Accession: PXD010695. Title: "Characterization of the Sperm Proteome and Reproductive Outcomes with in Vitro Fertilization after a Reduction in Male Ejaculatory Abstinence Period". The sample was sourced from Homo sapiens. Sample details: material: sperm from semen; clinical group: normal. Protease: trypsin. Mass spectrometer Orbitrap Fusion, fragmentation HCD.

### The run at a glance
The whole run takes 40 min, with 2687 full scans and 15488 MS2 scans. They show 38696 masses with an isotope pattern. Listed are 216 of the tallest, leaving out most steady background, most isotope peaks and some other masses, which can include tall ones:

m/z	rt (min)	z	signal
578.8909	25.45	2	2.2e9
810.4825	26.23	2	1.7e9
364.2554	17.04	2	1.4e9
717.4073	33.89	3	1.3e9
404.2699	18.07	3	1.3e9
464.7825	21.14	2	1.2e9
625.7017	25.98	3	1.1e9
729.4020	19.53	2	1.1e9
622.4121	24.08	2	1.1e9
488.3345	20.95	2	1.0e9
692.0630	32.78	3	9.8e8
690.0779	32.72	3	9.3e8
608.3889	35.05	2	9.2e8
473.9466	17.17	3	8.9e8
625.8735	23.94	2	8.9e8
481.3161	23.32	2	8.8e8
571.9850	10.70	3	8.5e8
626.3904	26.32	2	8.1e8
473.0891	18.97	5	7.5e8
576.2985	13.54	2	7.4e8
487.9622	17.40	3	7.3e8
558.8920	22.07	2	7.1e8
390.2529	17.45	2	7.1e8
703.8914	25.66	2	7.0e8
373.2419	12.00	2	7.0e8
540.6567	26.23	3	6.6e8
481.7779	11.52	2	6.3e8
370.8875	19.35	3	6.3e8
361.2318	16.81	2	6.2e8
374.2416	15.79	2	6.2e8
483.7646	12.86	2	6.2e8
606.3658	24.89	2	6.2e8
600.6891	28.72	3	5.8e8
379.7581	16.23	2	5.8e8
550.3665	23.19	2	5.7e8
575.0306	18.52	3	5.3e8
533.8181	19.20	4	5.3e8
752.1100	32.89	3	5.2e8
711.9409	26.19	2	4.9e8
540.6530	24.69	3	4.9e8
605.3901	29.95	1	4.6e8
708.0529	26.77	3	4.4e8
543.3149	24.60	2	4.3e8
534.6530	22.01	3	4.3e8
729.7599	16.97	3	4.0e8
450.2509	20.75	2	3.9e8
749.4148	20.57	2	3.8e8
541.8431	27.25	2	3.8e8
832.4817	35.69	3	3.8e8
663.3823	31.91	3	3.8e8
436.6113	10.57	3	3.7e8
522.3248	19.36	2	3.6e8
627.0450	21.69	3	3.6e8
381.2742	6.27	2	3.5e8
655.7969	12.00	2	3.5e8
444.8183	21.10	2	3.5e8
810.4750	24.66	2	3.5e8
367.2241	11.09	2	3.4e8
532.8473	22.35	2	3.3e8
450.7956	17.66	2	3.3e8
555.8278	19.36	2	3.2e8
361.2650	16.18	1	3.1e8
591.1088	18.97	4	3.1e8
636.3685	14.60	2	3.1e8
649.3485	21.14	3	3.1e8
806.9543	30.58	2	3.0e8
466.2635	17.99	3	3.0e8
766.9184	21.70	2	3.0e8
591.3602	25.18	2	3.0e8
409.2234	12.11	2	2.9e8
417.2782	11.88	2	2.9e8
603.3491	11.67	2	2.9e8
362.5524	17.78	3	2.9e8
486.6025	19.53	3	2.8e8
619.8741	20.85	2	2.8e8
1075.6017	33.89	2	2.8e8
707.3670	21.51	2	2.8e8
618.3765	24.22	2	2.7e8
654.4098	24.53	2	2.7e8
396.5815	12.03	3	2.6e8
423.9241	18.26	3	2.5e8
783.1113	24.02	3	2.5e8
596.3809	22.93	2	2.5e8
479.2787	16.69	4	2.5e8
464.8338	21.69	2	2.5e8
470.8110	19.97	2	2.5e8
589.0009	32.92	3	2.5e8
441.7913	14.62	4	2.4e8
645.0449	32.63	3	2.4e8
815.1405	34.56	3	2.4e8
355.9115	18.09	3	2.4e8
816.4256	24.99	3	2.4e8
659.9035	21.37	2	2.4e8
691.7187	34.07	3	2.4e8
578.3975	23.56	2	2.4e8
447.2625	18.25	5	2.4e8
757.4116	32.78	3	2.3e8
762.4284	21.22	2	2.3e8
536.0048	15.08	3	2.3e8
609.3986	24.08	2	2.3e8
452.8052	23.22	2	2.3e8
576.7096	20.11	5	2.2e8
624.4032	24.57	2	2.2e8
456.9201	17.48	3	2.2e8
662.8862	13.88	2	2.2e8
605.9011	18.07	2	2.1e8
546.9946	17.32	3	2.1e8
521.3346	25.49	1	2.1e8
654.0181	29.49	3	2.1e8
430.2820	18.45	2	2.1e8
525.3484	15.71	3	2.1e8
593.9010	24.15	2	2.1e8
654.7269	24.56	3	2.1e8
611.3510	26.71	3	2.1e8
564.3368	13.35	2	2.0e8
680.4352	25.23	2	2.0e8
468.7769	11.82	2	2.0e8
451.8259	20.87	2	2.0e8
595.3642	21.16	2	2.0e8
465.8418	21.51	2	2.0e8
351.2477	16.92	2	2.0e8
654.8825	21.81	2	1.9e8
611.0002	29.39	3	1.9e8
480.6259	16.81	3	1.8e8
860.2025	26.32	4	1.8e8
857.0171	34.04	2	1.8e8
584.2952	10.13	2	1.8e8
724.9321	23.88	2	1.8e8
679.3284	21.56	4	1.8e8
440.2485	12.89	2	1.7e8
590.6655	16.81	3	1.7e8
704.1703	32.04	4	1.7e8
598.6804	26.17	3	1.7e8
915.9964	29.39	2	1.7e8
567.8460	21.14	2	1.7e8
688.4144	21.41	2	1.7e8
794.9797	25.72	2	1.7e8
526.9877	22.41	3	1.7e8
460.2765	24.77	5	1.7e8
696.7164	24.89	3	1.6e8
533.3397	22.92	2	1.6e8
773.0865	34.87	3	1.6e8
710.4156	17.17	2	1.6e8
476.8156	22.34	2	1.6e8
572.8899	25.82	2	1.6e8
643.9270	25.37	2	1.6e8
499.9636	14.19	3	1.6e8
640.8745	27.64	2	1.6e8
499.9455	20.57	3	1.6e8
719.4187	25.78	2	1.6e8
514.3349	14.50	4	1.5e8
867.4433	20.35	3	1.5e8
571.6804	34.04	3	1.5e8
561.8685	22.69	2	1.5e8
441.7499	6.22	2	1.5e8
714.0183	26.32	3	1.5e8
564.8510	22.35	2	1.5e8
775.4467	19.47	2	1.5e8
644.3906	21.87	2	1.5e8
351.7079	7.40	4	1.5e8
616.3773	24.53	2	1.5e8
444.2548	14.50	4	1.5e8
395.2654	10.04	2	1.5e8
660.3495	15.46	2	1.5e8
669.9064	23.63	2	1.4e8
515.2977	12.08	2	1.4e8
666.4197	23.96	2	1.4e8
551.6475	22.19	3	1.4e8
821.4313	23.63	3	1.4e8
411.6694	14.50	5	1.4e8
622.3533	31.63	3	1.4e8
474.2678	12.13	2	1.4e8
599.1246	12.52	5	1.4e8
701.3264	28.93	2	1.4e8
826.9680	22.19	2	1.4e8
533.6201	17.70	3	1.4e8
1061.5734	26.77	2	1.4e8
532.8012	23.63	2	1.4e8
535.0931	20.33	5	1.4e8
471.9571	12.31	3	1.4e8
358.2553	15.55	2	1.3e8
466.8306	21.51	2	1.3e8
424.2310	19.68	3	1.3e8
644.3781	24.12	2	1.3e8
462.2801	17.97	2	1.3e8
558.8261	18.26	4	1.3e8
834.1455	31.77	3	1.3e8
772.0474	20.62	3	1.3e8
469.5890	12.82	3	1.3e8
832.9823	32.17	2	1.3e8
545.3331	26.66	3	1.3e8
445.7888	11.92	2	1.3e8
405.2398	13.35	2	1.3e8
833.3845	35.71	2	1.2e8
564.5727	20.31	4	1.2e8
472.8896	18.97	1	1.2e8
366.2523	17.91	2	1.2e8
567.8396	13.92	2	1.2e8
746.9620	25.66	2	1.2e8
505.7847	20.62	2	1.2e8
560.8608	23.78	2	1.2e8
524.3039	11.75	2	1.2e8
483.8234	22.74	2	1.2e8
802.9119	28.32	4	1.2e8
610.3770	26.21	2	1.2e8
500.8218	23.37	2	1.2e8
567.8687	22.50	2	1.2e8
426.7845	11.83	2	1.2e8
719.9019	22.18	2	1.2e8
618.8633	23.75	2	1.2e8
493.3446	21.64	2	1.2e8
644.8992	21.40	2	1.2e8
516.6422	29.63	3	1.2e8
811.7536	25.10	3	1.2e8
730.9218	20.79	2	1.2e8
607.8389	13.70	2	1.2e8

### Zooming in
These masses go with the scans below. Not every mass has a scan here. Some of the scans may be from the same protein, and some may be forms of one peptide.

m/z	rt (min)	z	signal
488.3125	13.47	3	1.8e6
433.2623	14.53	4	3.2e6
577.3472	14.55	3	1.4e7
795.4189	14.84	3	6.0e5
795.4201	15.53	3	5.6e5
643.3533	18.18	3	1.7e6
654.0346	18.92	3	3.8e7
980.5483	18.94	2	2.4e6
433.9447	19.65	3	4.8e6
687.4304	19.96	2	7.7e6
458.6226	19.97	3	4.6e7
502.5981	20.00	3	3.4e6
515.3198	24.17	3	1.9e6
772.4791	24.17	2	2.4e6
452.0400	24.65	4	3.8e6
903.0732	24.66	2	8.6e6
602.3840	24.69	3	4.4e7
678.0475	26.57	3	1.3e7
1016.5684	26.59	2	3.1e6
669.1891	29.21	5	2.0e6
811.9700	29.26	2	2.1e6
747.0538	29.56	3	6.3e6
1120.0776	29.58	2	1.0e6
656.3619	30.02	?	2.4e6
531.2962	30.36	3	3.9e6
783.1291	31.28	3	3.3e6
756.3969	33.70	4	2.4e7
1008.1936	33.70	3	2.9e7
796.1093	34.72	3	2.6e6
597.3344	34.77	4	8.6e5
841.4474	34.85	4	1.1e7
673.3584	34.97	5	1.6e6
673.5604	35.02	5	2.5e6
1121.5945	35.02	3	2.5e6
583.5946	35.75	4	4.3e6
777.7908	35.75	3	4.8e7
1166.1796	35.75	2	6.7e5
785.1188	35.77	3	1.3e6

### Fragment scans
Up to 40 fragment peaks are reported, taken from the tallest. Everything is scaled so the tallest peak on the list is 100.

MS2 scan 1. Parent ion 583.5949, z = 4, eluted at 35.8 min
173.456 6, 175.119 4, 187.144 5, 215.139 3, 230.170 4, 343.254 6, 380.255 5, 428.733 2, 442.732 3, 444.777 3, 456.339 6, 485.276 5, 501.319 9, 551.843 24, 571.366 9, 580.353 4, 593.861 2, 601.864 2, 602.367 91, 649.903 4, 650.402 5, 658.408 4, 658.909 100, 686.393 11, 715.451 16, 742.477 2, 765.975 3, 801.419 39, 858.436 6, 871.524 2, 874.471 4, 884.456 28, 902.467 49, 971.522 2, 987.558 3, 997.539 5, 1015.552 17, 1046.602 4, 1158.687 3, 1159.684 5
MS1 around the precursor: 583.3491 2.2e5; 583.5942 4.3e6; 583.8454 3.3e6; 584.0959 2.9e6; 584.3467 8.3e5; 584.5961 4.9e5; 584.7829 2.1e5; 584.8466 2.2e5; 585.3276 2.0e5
Peak identities: 175.119 -> y1 +R, 380.255 -> y4++ +NLK[+229.1629], 444.777 -> y5++ +E, 501.319 -> y6++ +L, 551.843 -> y7++ +T, 602.367 -> y8++ +T, 658.909 -> y9++ +I, 715.451 -> y10++ +I, 765.975 -> y11++ +T, 343.254 -> b1 +[+229.1629]-I, 456.339 -> b2 +L, 571.366 -> b3 +D, 686.393 -> b4 +D, 801.419 -> b5 +D, 902.467 -> b6 +T, 1015.552 -> b7 +I, 742.477 -> y4-NH3, 871.524 -> y5-NH3, 649.903 -> y9-H2O++, 650.402 -> y9-NH3++, 884.456 -> b6-H2O, 997.539 -> b7-H2O, 874.471 -> a6, 987.558 -> a7, 187.144 -> int. TI-CO, 215.139 -> int. TI, 230.170 -> intact tag
Rank 1: [+229.1629]-ILDDDTIITTLENLK[+229.1629]R
Confidence: very high
Next best: none in contention
From: Cytoplasmic dynein 1 heavy chain 1 (DYNC1H1, Q14204)

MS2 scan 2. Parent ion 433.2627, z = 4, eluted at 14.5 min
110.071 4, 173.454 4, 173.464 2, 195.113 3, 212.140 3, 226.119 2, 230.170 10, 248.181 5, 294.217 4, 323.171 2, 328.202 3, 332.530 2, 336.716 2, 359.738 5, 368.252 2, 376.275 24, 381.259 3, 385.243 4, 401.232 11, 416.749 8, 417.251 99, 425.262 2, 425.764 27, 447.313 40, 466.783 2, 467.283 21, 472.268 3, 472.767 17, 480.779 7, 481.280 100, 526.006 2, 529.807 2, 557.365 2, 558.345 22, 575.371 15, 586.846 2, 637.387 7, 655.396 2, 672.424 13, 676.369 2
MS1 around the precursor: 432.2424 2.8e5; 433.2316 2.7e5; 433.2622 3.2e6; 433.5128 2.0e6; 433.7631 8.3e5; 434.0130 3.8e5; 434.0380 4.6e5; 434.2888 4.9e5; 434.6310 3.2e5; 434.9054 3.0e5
Peak identities: 376.275 -> y1 +K[+229.1629], 447.313 -> y2 +A, 575.371 -> y3 +Q, 672.424 -> y4 +P, 336.716 -> y4++, 385.243 -> y5++ +P, 294.217 -> b1++ +[+229.1629]-K[+229.1629], 359.738 -> b2++ +M, 417.251 -> b3++ +D, 481.280 -> b4++ +Q, 529.807 -> b5++ +P, 557.365 -> y3-H2O, 558.345 -> y3-NH3, 655.396 -> y4-NH3, 328.202 -> y4-NH3++, 472.767 -> b4-NH3++, 195.113 -> int. PP, 226.119 -> int. QP, 323.171 -> int. QPP, 230.170 -> intact tag
Rank 1: [+229.1629]-K[+229.1629]MDQPPQAK[+229.1629]
Confidence: very high
Next best: none in contention
From: Heat shock 70 kDa protein 4 (HSPA4, P34932)

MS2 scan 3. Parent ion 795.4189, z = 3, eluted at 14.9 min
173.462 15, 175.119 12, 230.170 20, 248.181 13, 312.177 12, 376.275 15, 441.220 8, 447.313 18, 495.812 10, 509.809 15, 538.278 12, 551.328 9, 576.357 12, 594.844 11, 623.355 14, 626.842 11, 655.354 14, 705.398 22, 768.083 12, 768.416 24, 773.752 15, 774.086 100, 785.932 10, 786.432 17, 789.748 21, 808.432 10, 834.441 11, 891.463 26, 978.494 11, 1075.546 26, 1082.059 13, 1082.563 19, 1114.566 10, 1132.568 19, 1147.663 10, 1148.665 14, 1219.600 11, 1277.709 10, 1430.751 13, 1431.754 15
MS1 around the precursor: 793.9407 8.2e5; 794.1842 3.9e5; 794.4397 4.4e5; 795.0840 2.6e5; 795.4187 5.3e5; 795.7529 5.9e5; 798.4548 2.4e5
Peak identities: 376.275 -> y1 +K[+229.1629], 447.313 -> y2 +A, 576.357 -> y3 +E, 705.398 -> y4 +E, 834.441 -> y5 +E, 891.463 -> y6 +G, 978.494 -> y7 +S, 1075.546 -> y8 +P, 538.278 -> y8++, 1132.568 -> y9 +G, 1219.600 -> y10 +S, 509.809 -> b5++, 626.842 -> b7++ +M[+15.9949]S, 655.354 -> b8++ +G, 1114.566 -> y9-H2O, 774.086 -> prec-CH4SO+++, 789.748 -> prec-NH3+++, 230.170 -> intact tag
Rank 1: [+229.1629]-K[+229.1629]MVSNM[+15.9949]SGPSGEEEAK[+229.1629]
Confidence: high
Next best: [+229.1629]-K[+229.1629]M[+15.9949]VSNMSGPSGEEEAK[+229.1629] [very low]
These differ only in where the modification sits.
From: Protein chibby homolog 2 (CBY2, Q8NA61)

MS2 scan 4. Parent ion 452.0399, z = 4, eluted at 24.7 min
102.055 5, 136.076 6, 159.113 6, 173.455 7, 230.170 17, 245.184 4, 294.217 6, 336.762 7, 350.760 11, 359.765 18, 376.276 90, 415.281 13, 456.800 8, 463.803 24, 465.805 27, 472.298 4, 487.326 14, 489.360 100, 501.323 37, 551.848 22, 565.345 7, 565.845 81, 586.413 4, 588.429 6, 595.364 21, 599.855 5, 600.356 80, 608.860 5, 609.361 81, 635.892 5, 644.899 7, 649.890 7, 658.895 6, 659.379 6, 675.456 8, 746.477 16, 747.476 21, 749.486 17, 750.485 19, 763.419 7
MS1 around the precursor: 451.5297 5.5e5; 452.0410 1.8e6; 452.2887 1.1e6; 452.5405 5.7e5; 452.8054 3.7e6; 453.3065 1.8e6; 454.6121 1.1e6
Peak identities: 376.276 -> y1 +K[+229.1629], 489.360 -> y2 +L, 245.184 -> y2++, 588.429 -> y3 +V, 675.456 -> y4 +S, 350.760 -> b2++ +[+229.1629]-LK[+229.1629], 415.281 -> b3++ +E, 465.805 -> b4++ +T, 501.323 -> b5++ +A, 565.845 -> b6++ +E, 609.361 -> b7++ +S, 658.895 -> b8++ +V, 456.800 -> b4-H2O++, 600.356 -> b7-H2O++, 649.890 -> b8-H2O++, 102.055 -> immonium E, 230.170 -> intact tag
Rank 1: [+229.1629]-LK[+229.1629]ETAESVLK[+229.1629]
Confidence: very high
Next best: none in contention
From: Heat shock 70 kDa protein 4 (HSPA4, P34932)

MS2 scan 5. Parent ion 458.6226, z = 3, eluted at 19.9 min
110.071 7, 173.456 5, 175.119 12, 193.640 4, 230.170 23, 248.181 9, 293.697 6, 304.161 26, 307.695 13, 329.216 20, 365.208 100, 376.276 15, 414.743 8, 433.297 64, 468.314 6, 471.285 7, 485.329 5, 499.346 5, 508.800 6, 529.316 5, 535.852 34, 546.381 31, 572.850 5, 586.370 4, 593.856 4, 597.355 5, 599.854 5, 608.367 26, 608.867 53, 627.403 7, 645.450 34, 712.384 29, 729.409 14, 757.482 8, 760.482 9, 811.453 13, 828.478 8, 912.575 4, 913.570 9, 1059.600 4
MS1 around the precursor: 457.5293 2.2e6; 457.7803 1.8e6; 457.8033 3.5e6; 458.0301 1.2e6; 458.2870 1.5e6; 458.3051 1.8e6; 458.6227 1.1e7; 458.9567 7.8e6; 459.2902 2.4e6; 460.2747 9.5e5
Peak identities: 376.276 -> y1 +K[+229.1629], 433.297 -> y2 +G, 546.381 -> y3 +L, 645.450 -> y4 +V, 760.482 -> y5 +D, 193.640 -> b1++ +[+229.1629]-R, 307.695 -> b3++ +VE, 729.409 -> b4 +D, 365.208 -> b4++, 828.478 -> b5 +V, 414.743 -> b5++, 471.285 -> b6++ +L, 468.314 -> b2-NH3, 597.355 -> b3-NH3, 712.384 -> b4-NH3, 811.453 -> b5-NH3, 230.170 -> intact tag
Rank 1: [+229.1629]-RVEDVLGK[+229.1629]
Confidence: very high
Next best: none in contention
From: Cytoplasmic dynein 1 heavy chain 1 (DYNC1H1, Q14204)

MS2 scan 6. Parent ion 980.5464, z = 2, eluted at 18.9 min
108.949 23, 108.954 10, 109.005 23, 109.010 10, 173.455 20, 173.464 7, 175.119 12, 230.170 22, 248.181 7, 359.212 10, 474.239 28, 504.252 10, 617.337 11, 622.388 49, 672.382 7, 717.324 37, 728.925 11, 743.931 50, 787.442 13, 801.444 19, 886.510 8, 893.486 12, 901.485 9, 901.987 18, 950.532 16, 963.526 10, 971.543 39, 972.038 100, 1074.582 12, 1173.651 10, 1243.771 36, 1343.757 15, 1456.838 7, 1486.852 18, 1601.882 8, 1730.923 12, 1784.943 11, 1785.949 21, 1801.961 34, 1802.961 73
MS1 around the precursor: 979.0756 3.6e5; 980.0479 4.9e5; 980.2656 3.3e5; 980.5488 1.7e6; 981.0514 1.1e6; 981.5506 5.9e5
Peak identities: 175.119 -> y1 +R, 504.252 -> y4 +SQN, 617.337 -> y5 +L, 787.442 -> y7 +AV, 886.510 -> y8 +V, 1243.771 -> y9 +K[+229.1629], 622.388 -> y9++, 1486.852 -> y11 +QD, 743.931 -> y11++, 1601.882 -> y12 +D, 801.444 -> y12++, 359.212 -> b1 +[+229.1629]-E, 474.239 -> b2 +D, 717.324 -> b4 +QD, 1074.582 -> b5 +K[+229.1629], 1173.651 -> b6 +V, 1343.757 -> b8 +AV, 672.382 -> b8++, 1456.838 -> b9 +L, 728.925 -> b9++, 893.486 -> b12++ +SQN, 971.543 -> prec-H2O++, 972.038 -> prec-NH3++, 230.170 -> intact tag
Rank 1: [+229.1629]-EDQDK[+229.1629]VAVLSQNR
Confidence: very high
Next best: none in contention
From: Acetyl-CoA acetyltransferase, cytosolic (ACAT2, Q9BWD1)

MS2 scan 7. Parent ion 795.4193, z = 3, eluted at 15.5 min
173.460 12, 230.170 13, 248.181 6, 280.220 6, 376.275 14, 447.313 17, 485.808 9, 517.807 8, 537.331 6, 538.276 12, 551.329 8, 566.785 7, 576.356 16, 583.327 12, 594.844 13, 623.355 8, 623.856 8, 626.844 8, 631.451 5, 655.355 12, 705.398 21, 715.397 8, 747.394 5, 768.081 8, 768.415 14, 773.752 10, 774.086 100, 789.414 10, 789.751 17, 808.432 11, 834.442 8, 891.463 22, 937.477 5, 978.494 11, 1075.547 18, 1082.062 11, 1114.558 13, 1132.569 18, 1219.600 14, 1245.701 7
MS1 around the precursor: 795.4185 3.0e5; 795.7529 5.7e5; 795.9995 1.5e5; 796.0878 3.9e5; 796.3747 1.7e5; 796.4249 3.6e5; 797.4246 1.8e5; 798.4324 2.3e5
Same precursor as scan 3. A modification may sit on another residue here, which would move the fragments between the two sites. Recurring here: scan 3's y4, y5, y6, y7, y8, y8++, y9 and y10.
Peak identities: 376.275 -> y1 +K[+229.1629], 447.313 -> y2 +A, 576.356 -> y3 +E, 705.398 -> y4 +E, 834.442 -> y5 +E, 891.463 -> y6 +G, 978.494 -> y7 +S, 1075.547 -> y8 +P, 538.276 -> y8++, 1132.569 -> y9 +G, 566.785 -> y9++, 1219.600 -> y10 +S, 517.807 -> b5++, 583.327 -> b6++ +M, 626.844 -> b7++ +S, 655.355 -> b8++ +G, 747.394 -> b10++ +PS, 1114.558 -> y9-H2O, 1245.701 -> b8-CH4SO, 774.086 -> prec-CH4SO+++, 789.414 -> prec-H2O+++, 789.751 -> prec-NH3+++, 230.170 -> intact tag
Rank 1: [+229.1629]-K[+229.1629]M[+15.9949]VSNMSGPSGEEEAK[+229.1629]
Confidence: high
Next best: none in contention
From: Protein chibby homolog 2 (CBY2, Q8NA61)

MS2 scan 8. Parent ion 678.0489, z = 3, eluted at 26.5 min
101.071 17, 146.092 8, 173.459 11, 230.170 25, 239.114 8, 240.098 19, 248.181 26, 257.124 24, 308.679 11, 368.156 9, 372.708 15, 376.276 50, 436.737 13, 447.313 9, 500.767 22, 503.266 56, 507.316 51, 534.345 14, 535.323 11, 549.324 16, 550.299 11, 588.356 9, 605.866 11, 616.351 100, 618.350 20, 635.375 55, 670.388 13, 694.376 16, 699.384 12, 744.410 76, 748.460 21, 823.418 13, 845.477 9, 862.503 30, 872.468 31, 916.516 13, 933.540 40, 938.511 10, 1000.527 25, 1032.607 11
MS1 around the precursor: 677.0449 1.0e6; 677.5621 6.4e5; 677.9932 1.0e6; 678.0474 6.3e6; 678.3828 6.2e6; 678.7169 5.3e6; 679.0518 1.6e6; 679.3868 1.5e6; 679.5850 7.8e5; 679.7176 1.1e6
Peak identities: 376.276 -> y1 +K[+229.1629], 507.316 -> y2 +M, 635.375 -> y3 +Q, 748.460 -> y4 +L, 862.503 -> y5 +N, 933.540 -> y6 +A, 1032.607 -> y7 +V, 503.266 -> b3 +[+229.1629]-DSA, 616.351 -> b4 +I, 744.410 -> b5 +Q, 872.468 -> b6 +Q, 1000.527 -> b7 +Q, 618.350 -> y3-NH3, 845.477 -> y5-NH3, 916.516 -> y6-NH3, 588.356 -> a4, 257.124 -> int. QQ, 101.071 -> immonium Q, 230.170 -> intact tag
Rank 1: [+229.1629]-DSAIQQQVANLQMK[+229.1629]
Confidence: very high
Next best: none in contention
From: Cytoplasmic dynein 1 heavy chain 1 (DYNC1H1, Q14204)

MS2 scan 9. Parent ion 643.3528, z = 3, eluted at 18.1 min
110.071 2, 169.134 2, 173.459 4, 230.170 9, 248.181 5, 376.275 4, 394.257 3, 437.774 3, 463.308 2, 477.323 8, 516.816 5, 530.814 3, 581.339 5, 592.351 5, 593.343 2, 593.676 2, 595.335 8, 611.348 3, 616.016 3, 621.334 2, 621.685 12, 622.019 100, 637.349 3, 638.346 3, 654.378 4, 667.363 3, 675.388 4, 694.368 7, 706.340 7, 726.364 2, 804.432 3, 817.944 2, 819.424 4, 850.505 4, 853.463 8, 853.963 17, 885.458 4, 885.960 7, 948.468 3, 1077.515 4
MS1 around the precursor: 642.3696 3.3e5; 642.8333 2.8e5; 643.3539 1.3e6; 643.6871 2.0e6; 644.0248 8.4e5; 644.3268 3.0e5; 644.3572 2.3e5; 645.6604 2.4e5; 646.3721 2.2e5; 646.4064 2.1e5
Peak identities: 376.275 -> y1 +K[+229.1629], 477.323 -> y2 +T, 592.351 -> y3 +D, 394.257 -> b3++ +[+229.1629]-AK[+229.1629]E, 437.774 -> b4++ +S, 530.814 -> b5++ +W, 595.335 -> b6++ +E, 726.364 -> b8++ +M[+15.9949]D, 675.388 -> y4-CH4SO, 804.432 -> y5-CH4SO, 622.019 -> prec-CH4SO+++, 637.349 -> prec-H2O+++, 230.170 -> intact tag
Rank 1: [+229.1629]-AK[+229.1629]ESWEM[+15.9949]DTK[+229.1629]
Confidence: high
Next best: none in contention
From: Peptidyl-prolyl cis-trans isomerase FKBP5 (FKBP5, Q13451)

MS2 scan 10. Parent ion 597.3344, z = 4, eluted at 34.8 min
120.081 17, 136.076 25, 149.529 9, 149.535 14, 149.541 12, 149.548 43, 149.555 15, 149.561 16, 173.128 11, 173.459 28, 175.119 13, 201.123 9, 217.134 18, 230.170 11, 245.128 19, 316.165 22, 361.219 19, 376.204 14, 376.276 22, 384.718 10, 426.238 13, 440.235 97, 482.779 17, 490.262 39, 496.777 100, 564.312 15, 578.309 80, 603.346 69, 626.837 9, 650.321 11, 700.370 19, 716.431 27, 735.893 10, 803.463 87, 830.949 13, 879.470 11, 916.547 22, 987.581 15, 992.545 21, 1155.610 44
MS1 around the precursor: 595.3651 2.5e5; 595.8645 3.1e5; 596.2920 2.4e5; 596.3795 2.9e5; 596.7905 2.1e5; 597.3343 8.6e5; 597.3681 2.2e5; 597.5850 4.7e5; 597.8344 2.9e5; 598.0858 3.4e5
Peak identities: 175.119 -> y1 +R, 361.219 -> y3 +SV, 490.262 -> y4 +E, 603.346 -> y5 +I, 716.431 -> y6 +L, 803.463 -> y7 +S, 916.547 -> y8 +I, 987.581 -> y9 +A, 376.204 -> b5++, 879.470 -> b6 +Q, 440.235 -> b6++, 992.545 -> b7 +L, 496.777 -> b7++, 1155.610 -> b8 +Y, 578.309 -> b8++, 626.837 -> b9++ +P, 700.370 -> b10++ +F, 735.893 -> b11++ +A, 173.128 -> int. IS-CO, 201.123 -> int. IS, 217.134 -> int. PF-CO, 245.128 -> int. PF, 316.165 -> int. PFA, 120.081 -> immonium F, 136.076 -> immonium Y, 230.170 -> intact tag
Rank 1: [+229.1629]-AHQANQLYPFAISLIESVR
Confidence: very high
Next best: none in contention
From: Cytoplasmic dynein 1 heavy chain 1 (DYNC1H1, Q14204)

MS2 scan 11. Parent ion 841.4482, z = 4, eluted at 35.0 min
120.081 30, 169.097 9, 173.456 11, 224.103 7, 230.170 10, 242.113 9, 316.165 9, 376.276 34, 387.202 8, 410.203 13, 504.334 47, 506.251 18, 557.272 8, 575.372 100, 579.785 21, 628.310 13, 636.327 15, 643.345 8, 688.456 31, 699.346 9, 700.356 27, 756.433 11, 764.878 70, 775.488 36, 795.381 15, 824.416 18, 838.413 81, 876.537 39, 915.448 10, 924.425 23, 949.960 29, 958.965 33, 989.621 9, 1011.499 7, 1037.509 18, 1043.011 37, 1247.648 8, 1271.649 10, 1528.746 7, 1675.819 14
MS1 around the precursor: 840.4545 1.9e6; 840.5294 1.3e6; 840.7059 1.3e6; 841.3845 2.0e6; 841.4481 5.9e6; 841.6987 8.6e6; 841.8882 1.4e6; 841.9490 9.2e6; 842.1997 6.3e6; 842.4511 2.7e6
Peak identities: 376.276 -> y1 +K[+229.1629], 504.334 -> y2 +Q, 575.372 -> y3 +A, 688.456 -> y4 +I, 775.488 -> y5 +S, 876.537 -> y6 +T, 989.621 -> y7 +L, 1011.499 -> b7, 506.251 -> b7++, 579.785 -> b8++ +F, 1271.649 -> b9 +I, 636.327 -> b9++, 700.356 -> b10++ +Q, 1528.746 -> b11 +E, 764.878 -> b11++, 1675.819 -> b12 +F, 838.413 -> b12++, 915.448 -> b14++ +PG, 958.965 -> b15++ +S, 1043.011 -> b17++ +PA, 949.960 -> b15-H2O++, 169.097 -> int. PA, 224.103 -> int. PGS-H2O, 242.113 -> int. PGS, 316.165 -> int. PAF, 387.202 -> int. PAFA, 410.203 -> int. PGSPA, 557.272 -> int. PGSPAF, 120.081 -> immonium F, 230.170 -> intact tag
Rank 1: [+229.1629]-TLEEGHDFIQEFPGSPAFAALTSIAQK[+229.1629]
Confidence: very high
Next best: none in contention
From: Cytosolic Fe-S cluster assembly factor NUBP2 (NUBP2, Q9Y5Y2)

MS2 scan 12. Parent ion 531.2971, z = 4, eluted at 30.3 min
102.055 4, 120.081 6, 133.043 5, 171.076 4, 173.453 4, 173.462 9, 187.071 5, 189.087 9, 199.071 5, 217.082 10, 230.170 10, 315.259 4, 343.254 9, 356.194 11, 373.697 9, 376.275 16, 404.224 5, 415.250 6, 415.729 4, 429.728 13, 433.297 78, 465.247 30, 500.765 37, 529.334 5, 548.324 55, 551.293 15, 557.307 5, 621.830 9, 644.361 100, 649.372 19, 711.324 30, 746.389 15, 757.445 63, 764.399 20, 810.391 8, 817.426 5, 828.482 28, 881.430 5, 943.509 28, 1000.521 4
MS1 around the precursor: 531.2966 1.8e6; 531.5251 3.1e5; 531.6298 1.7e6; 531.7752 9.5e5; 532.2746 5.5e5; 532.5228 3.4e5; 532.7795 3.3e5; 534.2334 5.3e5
Peak identities: nothing assigned
Rank 1: no reliable match
Some peaks fit a peptide that may have been co-isolated: [+229.1629]-IWDLADTDGK[+229.1629] (3+), giving 376.275 -> y1, 433.297 -> y2, 529.334 -> b2, 548.324 -> y3, 644.361 -> b3, 649.372 -> y4, 757.445 -> b4, 764.399 -> y5, 828.482 -> b5, 943.509 -> b6

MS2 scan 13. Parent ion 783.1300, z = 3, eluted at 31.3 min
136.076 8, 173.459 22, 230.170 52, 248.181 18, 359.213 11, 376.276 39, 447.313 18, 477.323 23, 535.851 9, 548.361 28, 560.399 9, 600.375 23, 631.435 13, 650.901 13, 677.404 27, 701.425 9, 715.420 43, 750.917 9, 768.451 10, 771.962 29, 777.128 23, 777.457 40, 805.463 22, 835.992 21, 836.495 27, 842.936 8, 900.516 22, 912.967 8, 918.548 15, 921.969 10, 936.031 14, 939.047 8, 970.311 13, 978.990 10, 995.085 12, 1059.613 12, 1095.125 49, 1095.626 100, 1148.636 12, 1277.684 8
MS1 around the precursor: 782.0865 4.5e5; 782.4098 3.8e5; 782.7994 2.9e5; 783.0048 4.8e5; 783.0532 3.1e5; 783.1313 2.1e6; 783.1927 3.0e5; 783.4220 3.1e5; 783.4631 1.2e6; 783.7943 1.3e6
Peak identities: 376.276 -> y1 +K[+229.1629], 477.323 -> y2 +T, 548.361 -> y3 +A, 677.404 -> y4 +E, 805.463 -> y5 +Q, 918.548 -> y6 +L, 1148.636 -> y8 +TE, 1277.684 -> y9 +E, 995.085 -> y13++, 359.213 -> b1 +[+229.1629]-E, 535.851 -> b5++, 600.375 -> b6++ +E, 650.901 -> b7++ +T, 715.420 -> b8++ +E, 771.962 -> b9++ +L, 835.992 -> b10++ +Q, 900.516 -> b11++ +E, 936.031 -> b12++ +A, 777.128 -> prec-H2O+++, 777.457 -> prec-NH3+++, 230.170 -> intact tag, 836.495 -> b10++ 13C
Rank 1: [+229.1629]-EIQK[+229.1629]LETELQEATK[+229.1629]
Confidence: very high
Next best: none in contention
From: N-myc-interactor (NMI, Q13287)

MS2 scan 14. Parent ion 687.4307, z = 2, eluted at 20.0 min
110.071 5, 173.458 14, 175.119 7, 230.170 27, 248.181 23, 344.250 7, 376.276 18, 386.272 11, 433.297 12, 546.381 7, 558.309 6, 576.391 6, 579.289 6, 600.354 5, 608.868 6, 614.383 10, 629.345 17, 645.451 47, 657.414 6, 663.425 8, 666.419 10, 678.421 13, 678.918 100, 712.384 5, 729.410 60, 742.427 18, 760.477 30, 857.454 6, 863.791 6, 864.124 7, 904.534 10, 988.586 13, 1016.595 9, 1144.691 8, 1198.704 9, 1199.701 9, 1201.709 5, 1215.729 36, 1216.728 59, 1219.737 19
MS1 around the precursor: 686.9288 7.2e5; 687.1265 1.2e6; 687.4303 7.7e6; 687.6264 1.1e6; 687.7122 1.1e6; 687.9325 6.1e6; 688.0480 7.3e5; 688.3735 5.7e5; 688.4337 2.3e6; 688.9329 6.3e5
Same neutral mass as scan 5, at another charge and at about the same time. Recurring here: that scan's b4, y1, y2, y3, y4 and y5.
Peak identities: 376.276 -> y1 +K[+229.1629], 433.297 -> y2 +G, 546.381 -> y3 +L, 645.451 -> y4 +V, 760.477 -> y5 +D, 988.586 -> y7 +VE, 386.272 -> b1 +[+229.1629]-R, 614.383 -> b3 +VE, 729.410 -> b4 +D, 712.384 -> b4-NH3, 678.421 -> prec-H2O++, 678.918 -> prec-NH3++, 230.170 -> intact tag
Rank 1: [+229.1629]-RVEDVLGK[+229.1629]
Confidence: very high
Next best: none in contention
From: Cytoplasmic dynein 1 heavy chain 1 (DYNC1H1, Q14204)

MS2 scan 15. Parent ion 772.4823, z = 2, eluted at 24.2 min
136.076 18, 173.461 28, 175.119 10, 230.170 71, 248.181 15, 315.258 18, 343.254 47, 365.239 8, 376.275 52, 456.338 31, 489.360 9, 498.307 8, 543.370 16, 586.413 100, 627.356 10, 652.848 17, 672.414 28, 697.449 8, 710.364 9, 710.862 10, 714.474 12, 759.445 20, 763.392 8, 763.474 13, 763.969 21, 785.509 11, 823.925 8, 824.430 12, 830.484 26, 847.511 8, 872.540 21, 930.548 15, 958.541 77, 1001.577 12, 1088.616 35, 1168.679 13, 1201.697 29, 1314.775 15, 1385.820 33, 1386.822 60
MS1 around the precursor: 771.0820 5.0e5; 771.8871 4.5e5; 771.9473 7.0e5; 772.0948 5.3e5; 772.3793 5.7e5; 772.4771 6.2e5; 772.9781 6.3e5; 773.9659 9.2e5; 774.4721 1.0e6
Peak identities: 376.275 -> y1 +K[+229.1629], 489.360 -> y2 +L, 586.413 -> y3 +P, 714.474 -> y4 +Q, 785.509 -> y5 +A, 872.540 -> y6 +S, 1001.577 -> y7 +E, 1088.616 -> y8 +S, 1201.697 -> y9 +L, 343.254 -> b1 +[+229.1629]-L, 456.338 -> b2 +L, 543.370 -> b3 +S, 672.414 -> b4 +E, 759.445 -> b5 +S, 830.484 -> b6 +A, 958.541 -> b7 +Q, 1168.679 -> b9 +PL, 697.449 -> y4-NH3, 315.258 -> a1, 930.548 -> a7, 763.474 -> prec-H2O++, 763.969 -> prec-NH3++, 230.170 -> intact tag
Rank 1: [+229.1629]-LLSESAQPLK[+229.1629]
Confidence: high
Next best: none in contention
From: Thioredoxin-related transmembrane protein 1 (TMX1, Q9H3N1)

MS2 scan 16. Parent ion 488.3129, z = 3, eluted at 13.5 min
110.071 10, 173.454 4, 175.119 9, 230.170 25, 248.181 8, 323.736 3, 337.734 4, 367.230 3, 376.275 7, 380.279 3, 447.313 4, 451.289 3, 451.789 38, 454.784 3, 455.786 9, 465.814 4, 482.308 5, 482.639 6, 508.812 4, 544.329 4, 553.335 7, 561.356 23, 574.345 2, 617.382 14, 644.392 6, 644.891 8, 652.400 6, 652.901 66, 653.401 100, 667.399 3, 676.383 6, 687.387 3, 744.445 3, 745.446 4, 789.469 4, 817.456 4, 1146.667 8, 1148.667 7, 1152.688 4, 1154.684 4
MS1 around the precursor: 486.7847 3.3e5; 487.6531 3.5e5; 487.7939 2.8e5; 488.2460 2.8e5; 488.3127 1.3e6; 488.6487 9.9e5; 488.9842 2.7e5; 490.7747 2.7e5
Peak identities: 376.275 -> y1 +K[+229.1629], 447.313 -> y2 +A, 561.356 -> y3 +N, 676.383 -> y4 +D, 789.469 -> y5 +I, 337.734 -> b2++ +[+229.1629]-SK[+229.1629], 451.789 -> b4++ +ID, 508.812 -> b5++ +N, 544.329 -> b6++ +A, 482.308 -> prec-H2O+++, 482.639 -> prec-NH3+++, 230.170 -> intact tag
Rank 1: [+229.1629]-SK[+229.1629]IDNAK[+229.1629]
Confidence: very high
Next best: none in contention
From: Cytoplasmic dynein 1 heavy chain 1 (DYNC1H1, Q14204)

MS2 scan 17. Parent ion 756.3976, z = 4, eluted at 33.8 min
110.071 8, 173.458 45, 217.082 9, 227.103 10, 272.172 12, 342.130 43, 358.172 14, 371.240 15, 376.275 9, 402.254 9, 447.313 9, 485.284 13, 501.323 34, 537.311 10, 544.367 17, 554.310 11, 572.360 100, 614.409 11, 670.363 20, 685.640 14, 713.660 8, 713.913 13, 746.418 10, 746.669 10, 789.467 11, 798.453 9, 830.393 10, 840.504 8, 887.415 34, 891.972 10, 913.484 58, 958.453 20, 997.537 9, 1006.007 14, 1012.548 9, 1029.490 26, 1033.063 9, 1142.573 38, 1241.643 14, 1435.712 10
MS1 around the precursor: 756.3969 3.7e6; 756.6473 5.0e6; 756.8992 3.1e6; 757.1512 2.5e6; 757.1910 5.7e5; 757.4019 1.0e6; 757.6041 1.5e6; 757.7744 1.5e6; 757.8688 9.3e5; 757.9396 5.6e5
Peak identities: 371.240 -> y3 +PVR, 485.284 -> y4 +N, 670.363 -> y6 +GQ, 830.393 -> y7 +C[+57.0215], 887.415 -> y8 +G, 958.453 -> y9 +A, 1029.490 -> y10 +A, 1142.573 -> y11 +L, 1241.643 -> y12 +V, 1435.712 -> y14 +GH, 1006.007 -> y19++, 402.254 -> b2 +[+229.1629]-AT, 501.323 -> b3 +V, 572.360 -> b4 +A, 798.453 -> b6 +PE, 913.484 -> b7 +D, 1012.548 -> b8 +V, 997.537 -> b17++, 1033.063 -> b18++ +A, 544.367 -> a4, 217.082 -> int. SE, 227.103 -> int. PE, 342.130 -> int. PED, 110.071 -> immonium H
Rank 1: [+229.1629]-ATVAPEDVSEVIFGHVLAAGC[+57.0215]GQNPVR
Confidence: very high
Next best: none in contention
From: Acetyl-CoA acetyltransferase, cytosolic (ACAT2, Q9BWD1)

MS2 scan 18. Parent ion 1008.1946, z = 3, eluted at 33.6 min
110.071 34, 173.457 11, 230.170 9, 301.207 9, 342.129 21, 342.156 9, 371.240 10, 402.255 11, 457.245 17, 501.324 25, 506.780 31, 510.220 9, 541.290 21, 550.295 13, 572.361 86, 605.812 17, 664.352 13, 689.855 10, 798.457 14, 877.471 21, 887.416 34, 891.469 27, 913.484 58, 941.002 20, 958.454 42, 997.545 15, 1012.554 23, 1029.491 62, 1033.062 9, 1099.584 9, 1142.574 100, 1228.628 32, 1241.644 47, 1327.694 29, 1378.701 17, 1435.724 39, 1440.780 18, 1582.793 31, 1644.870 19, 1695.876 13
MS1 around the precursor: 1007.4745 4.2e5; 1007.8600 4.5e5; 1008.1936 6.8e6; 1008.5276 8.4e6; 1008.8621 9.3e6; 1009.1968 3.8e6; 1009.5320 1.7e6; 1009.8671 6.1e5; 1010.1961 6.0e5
The same neutral mass as scan 17, in a different charge state and at about the same time. The peaks in common include scan 17's b18++, y3, y8, y9, y10, y11, y12 and y14.
Peak identities: 371.240 -> y3 +PVR, 887.416 -> y8, 958.454 -> y9 +A, 1029.491 -> y10 +A, 1142.574 -> y11 +L, 1241.644 -> y12 +V, 1378.701 -> y13 +H, 689.855 -> y13++, 1435.724 -> y14 +G, 1582.793 -> y15 +F, 1695.876 -> y16 +I, 301.207 -> b1 +[+229.1629]-A, 402.255 -> b2 +T, 501.324 -> b3 +V, 572.361 -> b4 +A, 798.457 -> b6 +PE, 913.484 -> b7 +D, 1012.554 -> b8 +V, 1099.584 -> b9 +S, 1228.628 -> b10 +E, 1327.694 -> b11 +V, 1440.780 -> b12 +I, 1644.870 -> b14 +FG, 891.469 -> b15++ +H, 941.002 -> b16++ +V, 997.545 -> b17++ +L, 1033.062 -> b18++ +A, 342.129 -> int. PED, 342.156 -> int. FGH, 110.071 -> immonium H, 230.170 -> intact tag
Rank 1: [+229.1629]-ATVAPEDVSEVIFGHVLAAGC[+57.0215]GQNPVR
Confidence: very high
Next best: none in contention
From: Acetyl-CoA acetyltransferase, cytosolic (ACAT2, Q9BWD1)

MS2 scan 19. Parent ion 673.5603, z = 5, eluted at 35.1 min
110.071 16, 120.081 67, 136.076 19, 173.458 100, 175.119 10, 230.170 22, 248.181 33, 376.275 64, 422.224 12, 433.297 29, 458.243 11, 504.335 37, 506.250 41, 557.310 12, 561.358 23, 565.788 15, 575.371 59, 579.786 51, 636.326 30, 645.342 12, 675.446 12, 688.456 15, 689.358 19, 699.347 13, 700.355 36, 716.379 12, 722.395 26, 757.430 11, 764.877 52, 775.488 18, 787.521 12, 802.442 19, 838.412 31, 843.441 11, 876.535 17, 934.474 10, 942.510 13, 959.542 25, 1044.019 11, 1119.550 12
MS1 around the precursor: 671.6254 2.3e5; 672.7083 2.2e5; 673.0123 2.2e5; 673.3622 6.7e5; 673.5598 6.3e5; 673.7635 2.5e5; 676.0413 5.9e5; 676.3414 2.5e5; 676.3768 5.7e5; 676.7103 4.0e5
Peak identities: 376.275 -> y1 +K[+229.1629], 504.335 -> y2 +Q, 575.371 -> y3 +A, 688.456 -> y4 +I, 775.488 -> y5 +S, 876.535 -> y6 +T, 506.250 -> b7++, 579.786 -> b8++ +F, 636.326 -> b9++ +I, 700.355 -> b10++ +Q, 764.877 -> b11++ +E, 838.412 -> b12++ +F, 458.243 -> int. PAFAA, 110.071 -> immonium H, 120.081 -> immonium F, 230.170 -> intact tag
Rank 1: [+229.1629]-TLEEGHDFIQEFPGSPAFAALTSIAQK[+229.1629] with an M+1 precursor
Confidence: high
Next best: none in contention
From: Cytosolic Fe-S cluster assembly factor NUBP2 (NUBP2, Q9Y5Y2)

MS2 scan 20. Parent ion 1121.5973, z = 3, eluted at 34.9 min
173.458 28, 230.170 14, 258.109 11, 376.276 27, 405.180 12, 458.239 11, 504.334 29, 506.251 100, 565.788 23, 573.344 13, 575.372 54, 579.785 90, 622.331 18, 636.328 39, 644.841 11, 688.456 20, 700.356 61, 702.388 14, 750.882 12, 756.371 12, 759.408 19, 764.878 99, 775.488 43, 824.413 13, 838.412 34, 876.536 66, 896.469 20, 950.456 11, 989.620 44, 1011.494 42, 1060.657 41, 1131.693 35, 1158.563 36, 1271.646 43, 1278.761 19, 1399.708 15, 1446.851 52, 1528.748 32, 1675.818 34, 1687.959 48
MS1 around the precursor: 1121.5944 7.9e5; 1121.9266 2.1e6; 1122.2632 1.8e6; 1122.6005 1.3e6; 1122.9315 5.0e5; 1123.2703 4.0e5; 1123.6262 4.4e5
The same neutral mass as scan 11, at another charge and at about the same time. Shared peaks include that scan's b12++, y1, y2, y3, y4, y5, y6 and y7.
Peak identities: 376.276 -> y1 +K[+229.1629], 504.334 -> y2 +Q, 575.372 -> y3 +A, 688.456 -> y4 +I, 775.488 -> y5 +S, 876.536 -> y6 +T, 989.620 -> y7 +L, 1060.657 -> y8 +A, 1131.693 -> y9 +A, 1278.761 -> y10 +F, 1446.851 -> y12 +PA, 1687.959 -> y15 +PGS, 573.344 -> b3 +[+229.1629]-TLE, 702.388 -> b4 +E, 759.408 -> b5 +G, 896.469 -> b6 +H, 1011.494 -> b7 +D, 506.251 -> b7++, 1158.563 -> b8 +F, 579.785 -> b8++, 1271.646 -> b9 +I, 636.328 -> b9++, 1399.708 -> b10 +Q, 700.356 -> b10++, 1528.748 -> b11 +E, 764.878 -> b11++, 1675.818 -> b12 +F, 838.412 -> b12++, 756.371 -> b11-NH3++, 950.456 -> b15-NH3++, 258.109 -> int. QE, 405.180 -> int. QEF, 458.239 -> int. PAFAA, 230.170 -> intact tag
Rank 1: [+229.1629]-TLEEGHDFIQEFPGSPAFAALTSIAQK[+229.1629]
Confidence: very high
Next best: none in contention
From: Cytosolic Fe-S cluster assembly factor NUBP2 (NUBP2, Q9Y5Y2)

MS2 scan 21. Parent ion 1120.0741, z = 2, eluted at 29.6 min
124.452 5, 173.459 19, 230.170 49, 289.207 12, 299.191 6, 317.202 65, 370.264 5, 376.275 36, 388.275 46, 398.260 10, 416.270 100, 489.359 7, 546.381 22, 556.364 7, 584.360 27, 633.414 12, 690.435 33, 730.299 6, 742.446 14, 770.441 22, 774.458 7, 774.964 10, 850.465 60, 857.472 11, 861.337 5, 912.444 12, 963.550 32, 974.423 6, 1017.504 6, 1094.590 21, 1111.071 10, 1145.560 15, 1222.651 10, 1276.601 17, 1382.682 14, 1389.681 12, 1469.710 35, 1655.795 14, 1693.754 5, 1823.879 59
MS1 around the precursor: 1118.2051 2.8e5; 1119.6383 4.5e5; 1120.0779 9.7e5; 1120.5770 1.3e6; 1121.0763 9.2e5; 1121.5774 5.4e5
Peak identities: 376.275 -> y1 +K[+229.1629], 489.359 -> y2 +L, 546.381 -> y3 +G, 633.414 -> y4 +S, 690.435 -> y5 +G, 850.465 -> y6 +C[+57.0215], 963.550 -> y7 +I, 1094.590 -> y8 +M, 1222.651 -> y9 +Q, 1382.682 -> y10 +C[+57.0215], 1469.710 -> y11 +S, 1655.795 -> y12 +W, 1823.879 -> y14 +PA, 912.444 -> y14++, 317.202 -> b1 +[+229.1629]-S, 416.270 -> b2 +V, 584.360 -> b4 +PA, 770.441 -> b5 +W, 857.472 -> b6 +S, 1017.504 -> b7 +C[+57.0215], 1145.560 -> b8 +Q, 1276.601 -> b9 +M, 1389.681 -> b10 +I, 398.260 -> b2-H2O, 289.207 -> a1, 388.275 -> a2, 556.364 -> a4, 742.446 -> a5, 1111.071 -> prec-H2O++, 730.299 -> int. PAWSC[+57.0215]Q, 230.170 -> intact tag
Rank 1: [+229.1629]-SVPAWSC[+57.0215]QMIC[+57.0215]GSGLK[+229.1629]
Confidence: very high
Next best: none in contention
From: Acetyl-CoA acetyltransferase, cytosolic (ACAT2, Q9BWD1)

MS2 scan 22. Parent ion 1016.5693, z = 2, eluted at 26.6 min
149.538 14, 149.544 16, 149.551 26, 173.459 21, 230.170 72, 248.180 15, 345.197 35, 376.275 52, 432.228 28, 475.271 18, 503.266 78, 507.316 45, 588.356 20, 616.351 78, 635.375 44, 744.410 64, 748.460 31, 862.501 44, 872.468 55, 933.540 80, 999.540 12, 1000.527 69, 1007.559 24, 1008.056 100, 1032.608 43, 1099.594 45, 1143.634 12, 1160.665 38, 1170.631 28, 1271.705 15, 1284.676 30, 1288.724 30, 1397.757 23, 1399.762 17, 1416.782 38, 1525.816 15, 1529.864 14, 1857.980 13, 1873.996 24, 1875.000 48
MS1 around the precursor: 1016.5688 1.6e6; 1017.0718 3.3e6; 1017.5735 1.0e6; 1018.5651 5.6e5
Same neutral mass as scan 8, in a different charge state and at about the same time. Recurring here: scan 8's b7, y1, y2, y3, y4, y5, y6 and y7.
Peak identities: 376.275 -> y1 +K[+229.1629], 507.316 -> y2 +M, 635.375 -> y3 +Q, 748.460 -> y4 +L, 862.501 -> y5 +N, 933.540 -> y6 +A, 1032.608 -> y7 +V, 1160.665 -> y8 +Q, 1288.724 -> y9 +Q, 1416.782 -> y10 +Q, 1529.864 -> y11 +I, 345.197 -> b1 +[+229.1629]-D, 432.228 -> b2 +S, 503.266 -> b3 +A, 616.351 -> b4 +I, 744.410 -> b5 +Q, 872.468 -> b6 +Q, 1000.527 -> b7 +Q, 1099.594 -> b8 +V, 1170.631 -> b9 +A, 1284.676 -> b10 +N, 1397.757 -> b11 +L, 1525.816 -> b12 +Q, 1143.634 -> y8-NH3, 1271.705 -> y9-NH3, 1399.762 -> y10-NH3, 475.271 -> a3, 588.356 -> a4, 1007.559 -> prec-H2O++, 1008.056 -> prec-NH3++, 230.170 -> intact tag
Rank 1: [+229.1629]-DSAIQQQVANLQMK[+229.1629]
Confidence: very high
Next best: none in contention
From: Cytoplasmic dynein 1 heavy chain 1 (DYNC1H1, Q14204)

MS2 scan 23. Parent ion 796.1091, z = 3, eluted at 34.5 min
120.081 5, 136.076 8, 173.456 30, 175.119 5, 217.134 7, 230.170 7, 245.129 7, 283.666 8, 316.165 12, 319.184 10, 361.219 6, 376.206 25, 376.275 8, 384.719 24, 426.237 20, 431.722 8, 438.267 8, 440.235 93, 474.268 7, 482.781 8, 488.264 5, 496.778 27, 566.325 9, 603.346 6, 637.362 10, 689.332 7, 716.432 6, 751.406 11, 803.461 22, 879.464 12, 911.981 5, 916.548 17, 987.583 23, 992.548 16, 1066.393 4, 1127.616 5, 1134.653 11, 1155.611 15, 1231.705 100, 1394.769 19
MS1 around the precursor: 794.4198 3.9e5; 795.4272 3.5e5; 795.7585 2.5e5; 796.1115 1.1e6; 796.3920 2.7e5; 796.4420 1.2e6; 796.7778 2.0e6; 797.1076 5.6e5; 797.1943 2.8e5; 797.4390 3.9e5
Same neutral mass as scan 10, at another charge and at about the same time. The peaks in common include that scan's b8, y1, y3, y5, y6, y7, y8 and y9.
Peak identities: 175.119 -> y1 +R, 361.219 -> y3 +SV, 603.346 -> y5 +IE, 716.432 -> y6 +L, 803.461 -> y7 +S, 916.548 -> y8 +I, 987.583 -> y9 +A, 1134.653 -> y10 +F, 1231.705 -> y11 +P, 1394.769 -> y12 +Y, 438.267 -> b2 +[+229.1629]-AH, 566.325 -> b3 +Q, 283.666 -> b3++, 637.362 -> b4 +A, 319.184 -> b4++, 751.406 -> b5 +N, 376.206 -> b5++, 879.464 -> b6 +Q, 440.235 -> b6++, 992.548 -> b7 +L, 496.778 -> b7++, 1155.611 -> b8 +Y, 431.722 -> b6-NH3++, 488.264 -> b7-NH3++, 1127.616 -> a8, 217.134 -> int. PF-CO, 245.129 -> int. PF, 316.165 -> int. PFA, 120.081 -> immonium F, 136.076 -> immonium Y, 230.170 -> intact tag
Rank 1: [+229.1629]-AHQANQLYPFAISLIESVR
Confidence: very high
Next best: none in contention
From: Cytoplasmic dynein 1 heavy chain 1 (DYNC1H1, Q14204)

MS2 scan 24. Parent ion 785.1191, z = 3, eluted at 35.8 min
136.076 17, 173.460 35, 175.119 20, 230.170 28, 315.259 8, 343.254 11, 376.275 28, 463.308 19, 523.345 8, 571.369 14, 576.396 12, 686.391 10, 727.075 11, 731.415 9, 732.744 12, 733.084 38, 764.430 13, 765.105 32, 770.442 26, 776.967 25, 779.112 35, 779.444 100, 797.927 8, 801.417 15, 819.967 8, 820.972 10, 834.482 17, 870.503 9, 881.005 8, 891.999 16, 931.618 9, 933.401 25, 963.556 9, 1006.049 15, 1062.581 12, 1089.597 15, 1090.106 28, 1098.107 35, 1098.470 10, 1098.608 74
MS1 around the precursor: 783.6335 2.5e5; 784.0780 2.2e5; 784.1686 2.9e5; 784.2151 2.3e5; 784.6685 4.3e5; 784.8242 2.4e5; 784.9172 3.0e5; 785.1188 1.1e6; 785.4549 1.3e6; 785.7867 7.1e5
Peak identities: 175.119 -> y1 +R, 776.967 -> y11++, 834.482 -> y12++ +D, 891.999 -> y13++ +D, 1006.049 -> y15++ +LD, 343.254 -> b1 +[+229.1629]-I, 571.369 -> b3 +LD, 686.391 -> b4 +D, 801.417 -> b5 +D, 1090.106 -> b15++, 315.259 -> a1, 779.112 -> prec-H2O+++, 779.444 -> prec-NH3+++, 230.170 -> intact tag
Rank 1: [+229.1629]-ILDDDTIITTLENLK[+229.1629]R with a sodium ion in place of a proton (+21.982 Da) (unlocalised)
Confidence: low
Next best: none in contention
From: Cytoplasmic dynein 1 heavy chain 1 (DYNC1H1, Q14204), if the peptide is right

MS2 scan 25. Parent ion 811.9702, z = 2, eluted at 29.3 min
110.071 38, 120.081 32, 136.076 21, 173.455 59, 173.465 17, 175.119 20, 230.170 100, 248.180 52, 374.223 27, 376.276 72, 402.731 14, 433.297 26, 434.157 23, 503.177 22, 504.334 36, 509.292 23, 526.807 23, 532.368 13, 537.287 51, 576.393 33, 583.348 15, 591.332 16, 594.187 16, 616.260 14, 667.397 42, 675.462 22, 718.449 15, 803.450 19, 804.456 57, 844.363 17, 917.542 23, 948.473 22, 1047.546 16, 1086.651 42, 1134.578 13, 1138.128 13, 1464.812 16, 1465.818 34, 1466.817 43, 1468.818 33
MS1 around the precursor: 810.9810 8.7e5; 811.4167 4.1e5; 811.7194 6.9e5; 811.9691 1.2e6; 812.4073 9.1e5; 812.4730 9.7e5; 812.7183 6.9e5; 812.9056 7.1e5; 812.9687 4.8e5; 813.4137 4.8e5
Peak identities: 376.276 -> y1 +K[+229.1629], 576.393 -> y3 +SL, 675.462 -> y4 +V, 1086.651 -> y7 +PWQ, 374.223 -> b2 +[+229.1629]-GS, 537.287 -> b3 +Y, 948.473 -> b6 +PWQ, 1047.546 -> b7 +V, 1134.578 -> b8 +S, 509.292 -> a3, 803.450 -> prec-NH3++, 136.076 -> immonium Y, 230.170 -> intact tag
Rank 1: [+229.1629]-GSYPWQVSLK[+229.1629]
Confidence: very high
Next best: none in contention
From: Ovochymase-2 (OVCH2, Q7RTZ1)

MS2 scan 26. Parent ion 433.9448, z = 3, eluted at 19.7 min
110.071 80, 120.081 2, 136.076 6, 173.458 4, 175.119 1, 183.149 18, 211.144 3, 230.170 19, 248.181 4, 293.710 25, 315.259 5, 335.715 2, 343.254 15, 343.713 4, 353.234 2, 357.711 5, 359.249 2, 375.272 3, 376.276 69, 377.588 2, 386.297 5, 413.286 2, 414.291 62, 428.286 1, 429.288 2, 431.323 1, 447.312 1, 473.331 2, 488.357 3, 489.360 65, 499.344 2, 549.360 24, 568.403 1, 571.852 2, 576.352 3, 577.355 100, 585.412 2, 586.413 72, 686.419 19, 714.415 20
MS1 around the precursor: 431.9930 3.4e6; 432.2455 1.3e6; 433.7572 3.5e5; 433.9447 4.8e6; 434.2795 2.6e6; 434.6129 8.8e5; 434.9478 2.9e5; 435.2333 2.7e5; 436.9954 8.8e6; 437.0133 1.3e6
Peak identities: 376.276 -> y1 +K[+229.1629], 489.360 -> y2 +L, 586.413 -> y3 +P, 293.710 -> y3++, 343.254 -> b1 +[+229.1629]-L, 414.291 -> b2 +A, 577.355 -> b3 +Y, 714.415 -> b4 +H, 357.711 -> b4++, 359.249 -> y1-NH3, 568.403 -> y3-H2O, 315.259 -> a1, 386.297 -> a2, 549.360 -> a3, 686.419 -> a4, 183.149 -> int. PL-CO, 211.144 -> int. PL, 110.071 -> immonium H, 136.076 -> immonium Y, 230.170 -> intact tag
Rank 1: [+229.1629]-LAYHPLK[+229.1629]
Confidence: very high
Next best: none in contention
From: Protein Niban 2 (NIBAN2, Q96TA1)

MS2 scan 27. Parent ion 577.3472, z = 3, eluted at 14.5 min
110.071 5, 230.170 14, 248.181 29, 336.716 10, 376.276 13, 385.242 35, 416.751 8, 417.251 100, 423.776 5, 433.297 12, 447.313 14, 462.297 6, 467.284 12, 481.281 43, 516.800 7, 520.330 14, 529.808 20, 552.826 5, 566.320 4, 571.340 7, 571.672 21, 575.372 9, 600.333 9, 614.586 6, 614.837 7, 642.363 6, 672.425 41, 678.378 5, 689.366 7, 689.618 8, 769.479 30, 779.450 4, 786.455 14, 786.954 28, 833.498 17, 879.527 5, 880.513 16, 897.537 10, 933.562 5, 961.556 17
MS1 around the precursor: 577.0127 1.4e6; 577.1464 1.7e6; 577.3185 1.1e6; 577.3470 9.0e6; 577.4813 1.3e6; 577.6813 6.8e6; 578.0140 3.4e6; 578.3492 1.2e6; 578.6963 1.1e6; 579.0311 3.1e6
The same neutral mass as scan 2, at another charge and at about the same time. The peaks in common include scan 2's b4++, b5++, y1, y2, y3, y4, y4++ and y5++.
Peak identities: 376.276 -> y1 +K[+229.1629], 447.313 -> y2 +A, 575.372 -> y3 +Q, 672.425 -> y4 +P, 336.716 -> y4++, 769.479 -> y5 +P, 385.242 -> y5++, 897.537 -> y6 +Q, 833.498 -> b3 +[+229.1629]-K[+229.1629]MD, 417.251 -> b3++, 961.556 -> b4 +Q, 481.281 -> b4++, 529.808 -> b5++ +P, 642.363 -> b7++ +PQ, 880.513 -> y6-NH3, 933.562 -> a4, 571.340 -> prec-H2O+++, 571.672 -> prec-NH3+++, 230.170 -> intact tag
Rank 1: [+229.1629]-K[+229.1629]MDQPPQAK[+229.1629]
Confidence: very high
Next best: none in contention
From: Heat shock 70 kDa protein 4 (HSPA4, P34932)

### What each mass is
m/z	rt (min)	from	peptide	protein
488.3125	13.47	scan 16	[+229.1629]-SK[+229.1629]IDNAK[+229.1629]	DYNC1H1
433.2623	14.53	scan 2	[+229.1629]-K[+229.1629]MDQPPQAK[+229.1629]	HSPA4
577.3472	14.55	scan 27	[+229.1629]-K[+229.1629]MDQPPQAK[+229.1629]	HSPA4
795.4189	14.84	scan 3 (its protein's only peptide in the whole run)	[+229.1629]-K[+229.1629]MVSNM[+15.9949]SGPSGEEEAK[+229.1629] (site uncertain)	CBY2 (rests on one peptide)
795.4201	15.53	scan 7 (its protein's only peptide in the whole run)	[+229.1629]-K[+229.1629]M[+15.9949]VSNMSGPSGEEEAK[+229.1629]	CBY2 (rests on one peptide)
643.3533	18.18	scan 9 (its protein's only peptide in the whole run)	[+229.1629]-AK[+229.1629]ESWEM[+15.9949]DTK[+229.1629]	FKBP5 (rests on one peptide)
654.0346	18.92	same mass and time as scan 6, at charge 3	[+229.1629]-EDQDK[+229.1629]VAVLSQNR	ACAT2
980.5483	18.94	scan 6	[+229.1629]-EDQDK[+229.1629]VAVLSQNR	ACAT2
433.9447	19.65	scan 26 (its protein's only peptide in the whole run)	[+229.1629]-LAYHPLK[+229.1629]	NIBAN2 (rests on one peptide)
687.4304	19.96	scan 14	[+229.1629]-RVEDVLGK[+229.1629]	DYNC1H1
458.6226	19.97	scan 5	[+229.1629]-RVEDVLGK[+229.1629]	DYNC1H1
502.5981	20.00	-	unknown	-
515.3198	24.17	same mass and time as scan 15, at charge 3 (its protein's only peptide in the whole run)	[+229.1629]-LLSESAQPLK[+229.1629]	TMX1 (rests on one peptide)
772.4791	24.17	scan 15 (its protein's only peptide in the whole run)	[+229.1629]-LLSESAQPLK[+229.1629]	TMX1 (rests on one peptide)
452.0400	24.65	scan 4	[+229.1629]-LK[+229.1629]ETAESVLK[+229.1629]	HSPA4
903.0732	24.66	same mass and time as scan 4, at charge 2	[+229.1629]-LK[+229.1629]ETAESVLK[+229.1629]	HSPA4
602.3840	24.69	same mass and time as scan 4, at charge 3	[+229.1629]-LK[+229.1629]ETAESVLK[+229.1629]	HSPA4
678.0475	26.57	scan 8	[+229.1629]-DSAIQQQVANLQMK[+229.1629]	DYNC1H1
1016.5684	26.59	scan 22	[+229.1629]-DSAIQQQVANLQMK[+229.1629]	DYNC1H1
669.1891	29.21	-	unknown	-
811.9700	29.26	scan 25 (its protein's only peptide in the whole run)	[+229.1629]-GSYPWQVSLK[+229.1629]	OVCH2 (rests on one peptide)
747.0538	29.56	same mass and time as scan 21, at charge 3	[+229.1629]-SVPAWSC[+57.0215]QMIC[+57.0215]GSGLK[+229.1629]	ACAT2
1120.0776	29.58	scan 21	[+229.1629]-SVPAWSC[+57.0215]QMIC[+57.0215]GSGLK[+229.1629]	ACAT2
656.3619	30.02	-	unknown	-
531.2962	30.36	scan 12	unknown	-
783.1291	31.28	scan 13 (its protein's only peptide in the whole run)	[+229.1629]-EIQK[+229.1629]LETELQEATK[+229.1629]	NMI (rests on one peptide)
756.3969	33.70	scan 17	[+229.1629]-ATVAPEDVSEVIFGHVLAAGC[+57.0215]GQNPVR	ACAT2
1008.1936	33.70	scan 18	[+229.1629]-ATVAPEDVSEVIFGHVLAAGC[+57.0215]GQNPVR	ACAT2
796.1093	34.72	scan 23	[+229.1629]-AHQANQLYPFAISLIESVR	DYNC1H1
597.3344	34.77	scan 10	[+229.1629]-AHQANQLYPFAISLIESVR	DYNC1H1
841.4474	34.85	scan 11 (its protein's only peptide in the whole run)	[+229.1629]-TLEEGHDFIQEFPGSPAFAALTSIAQK[+229.1629]	NUBP2 (rests on one peptide)
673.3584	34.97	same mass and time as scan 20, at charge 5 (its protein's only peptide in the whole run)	[+229.1629]-TLEEGHDFIQEFPGSPAFAALTSIAQK[+229.1629]	NUBP2 (rests on one peptide)
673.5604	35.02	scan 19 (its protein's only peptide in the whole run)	[+229.1629]-TLEEGHDFIQEFPGSPAFAALTSIAQK[+229.1629] with an M+1 precursor	NUBP2 (rests on one peptide)
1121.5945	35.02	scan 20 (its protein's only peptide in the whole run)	[+229.1629]-TLEEGHDFIQEFPGSPAFAALTSIAQK[+229.1629]	NUBP2 (rests on one peptide)
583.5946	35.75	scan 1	[+229.1629]-ILDDDTIITTLENLK[+229.1629]R	DYNC1H1
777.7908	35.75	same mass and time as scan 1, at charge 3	[+229.1629]-ILDDDTIITTLENLK[+229.1629]R	DYNC1H1
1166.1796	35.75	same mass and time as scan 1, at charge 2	[+229.1629]-ILDDDTIITTLENLK[+229.1629]R	DYNC1H1
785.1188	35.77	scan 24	[+229.1629]-ILDDDTIITTLENLK[+229.1629]R plus a sodium ion in place of a proton (+21.982 Da), site not determined (only a guess)	DYNC1H1, if the peptide is right

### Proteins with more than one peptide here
- Scans 1, 5, 8, 10, 14, 16, 22 and 23: 5 peptides of Cytoplasmic dynein 1 heavy chain 1 (DYNC1H1, Q14204). These scans cover residues 664-671, 768-786, 1229-1242, 1828-1834 and 3760-3775 of its 4646 residues. Scan 24 may belong here too.
- Scans 2, 4 and 27: 2 peptides of Heat shock 70 kDa protein 4 (HSPA4, P34932). These scans cover residues 125-134 and 560-568 of its 840 residues.
- Scans 6, 17, 18 and 21: 3 peptides of Acetyl-CoA acetyltransferase, cytosolic (ACAT2, Q9BWD1). These scans cover residues 45-71, 82-97 and 176-188 of its 397 residues.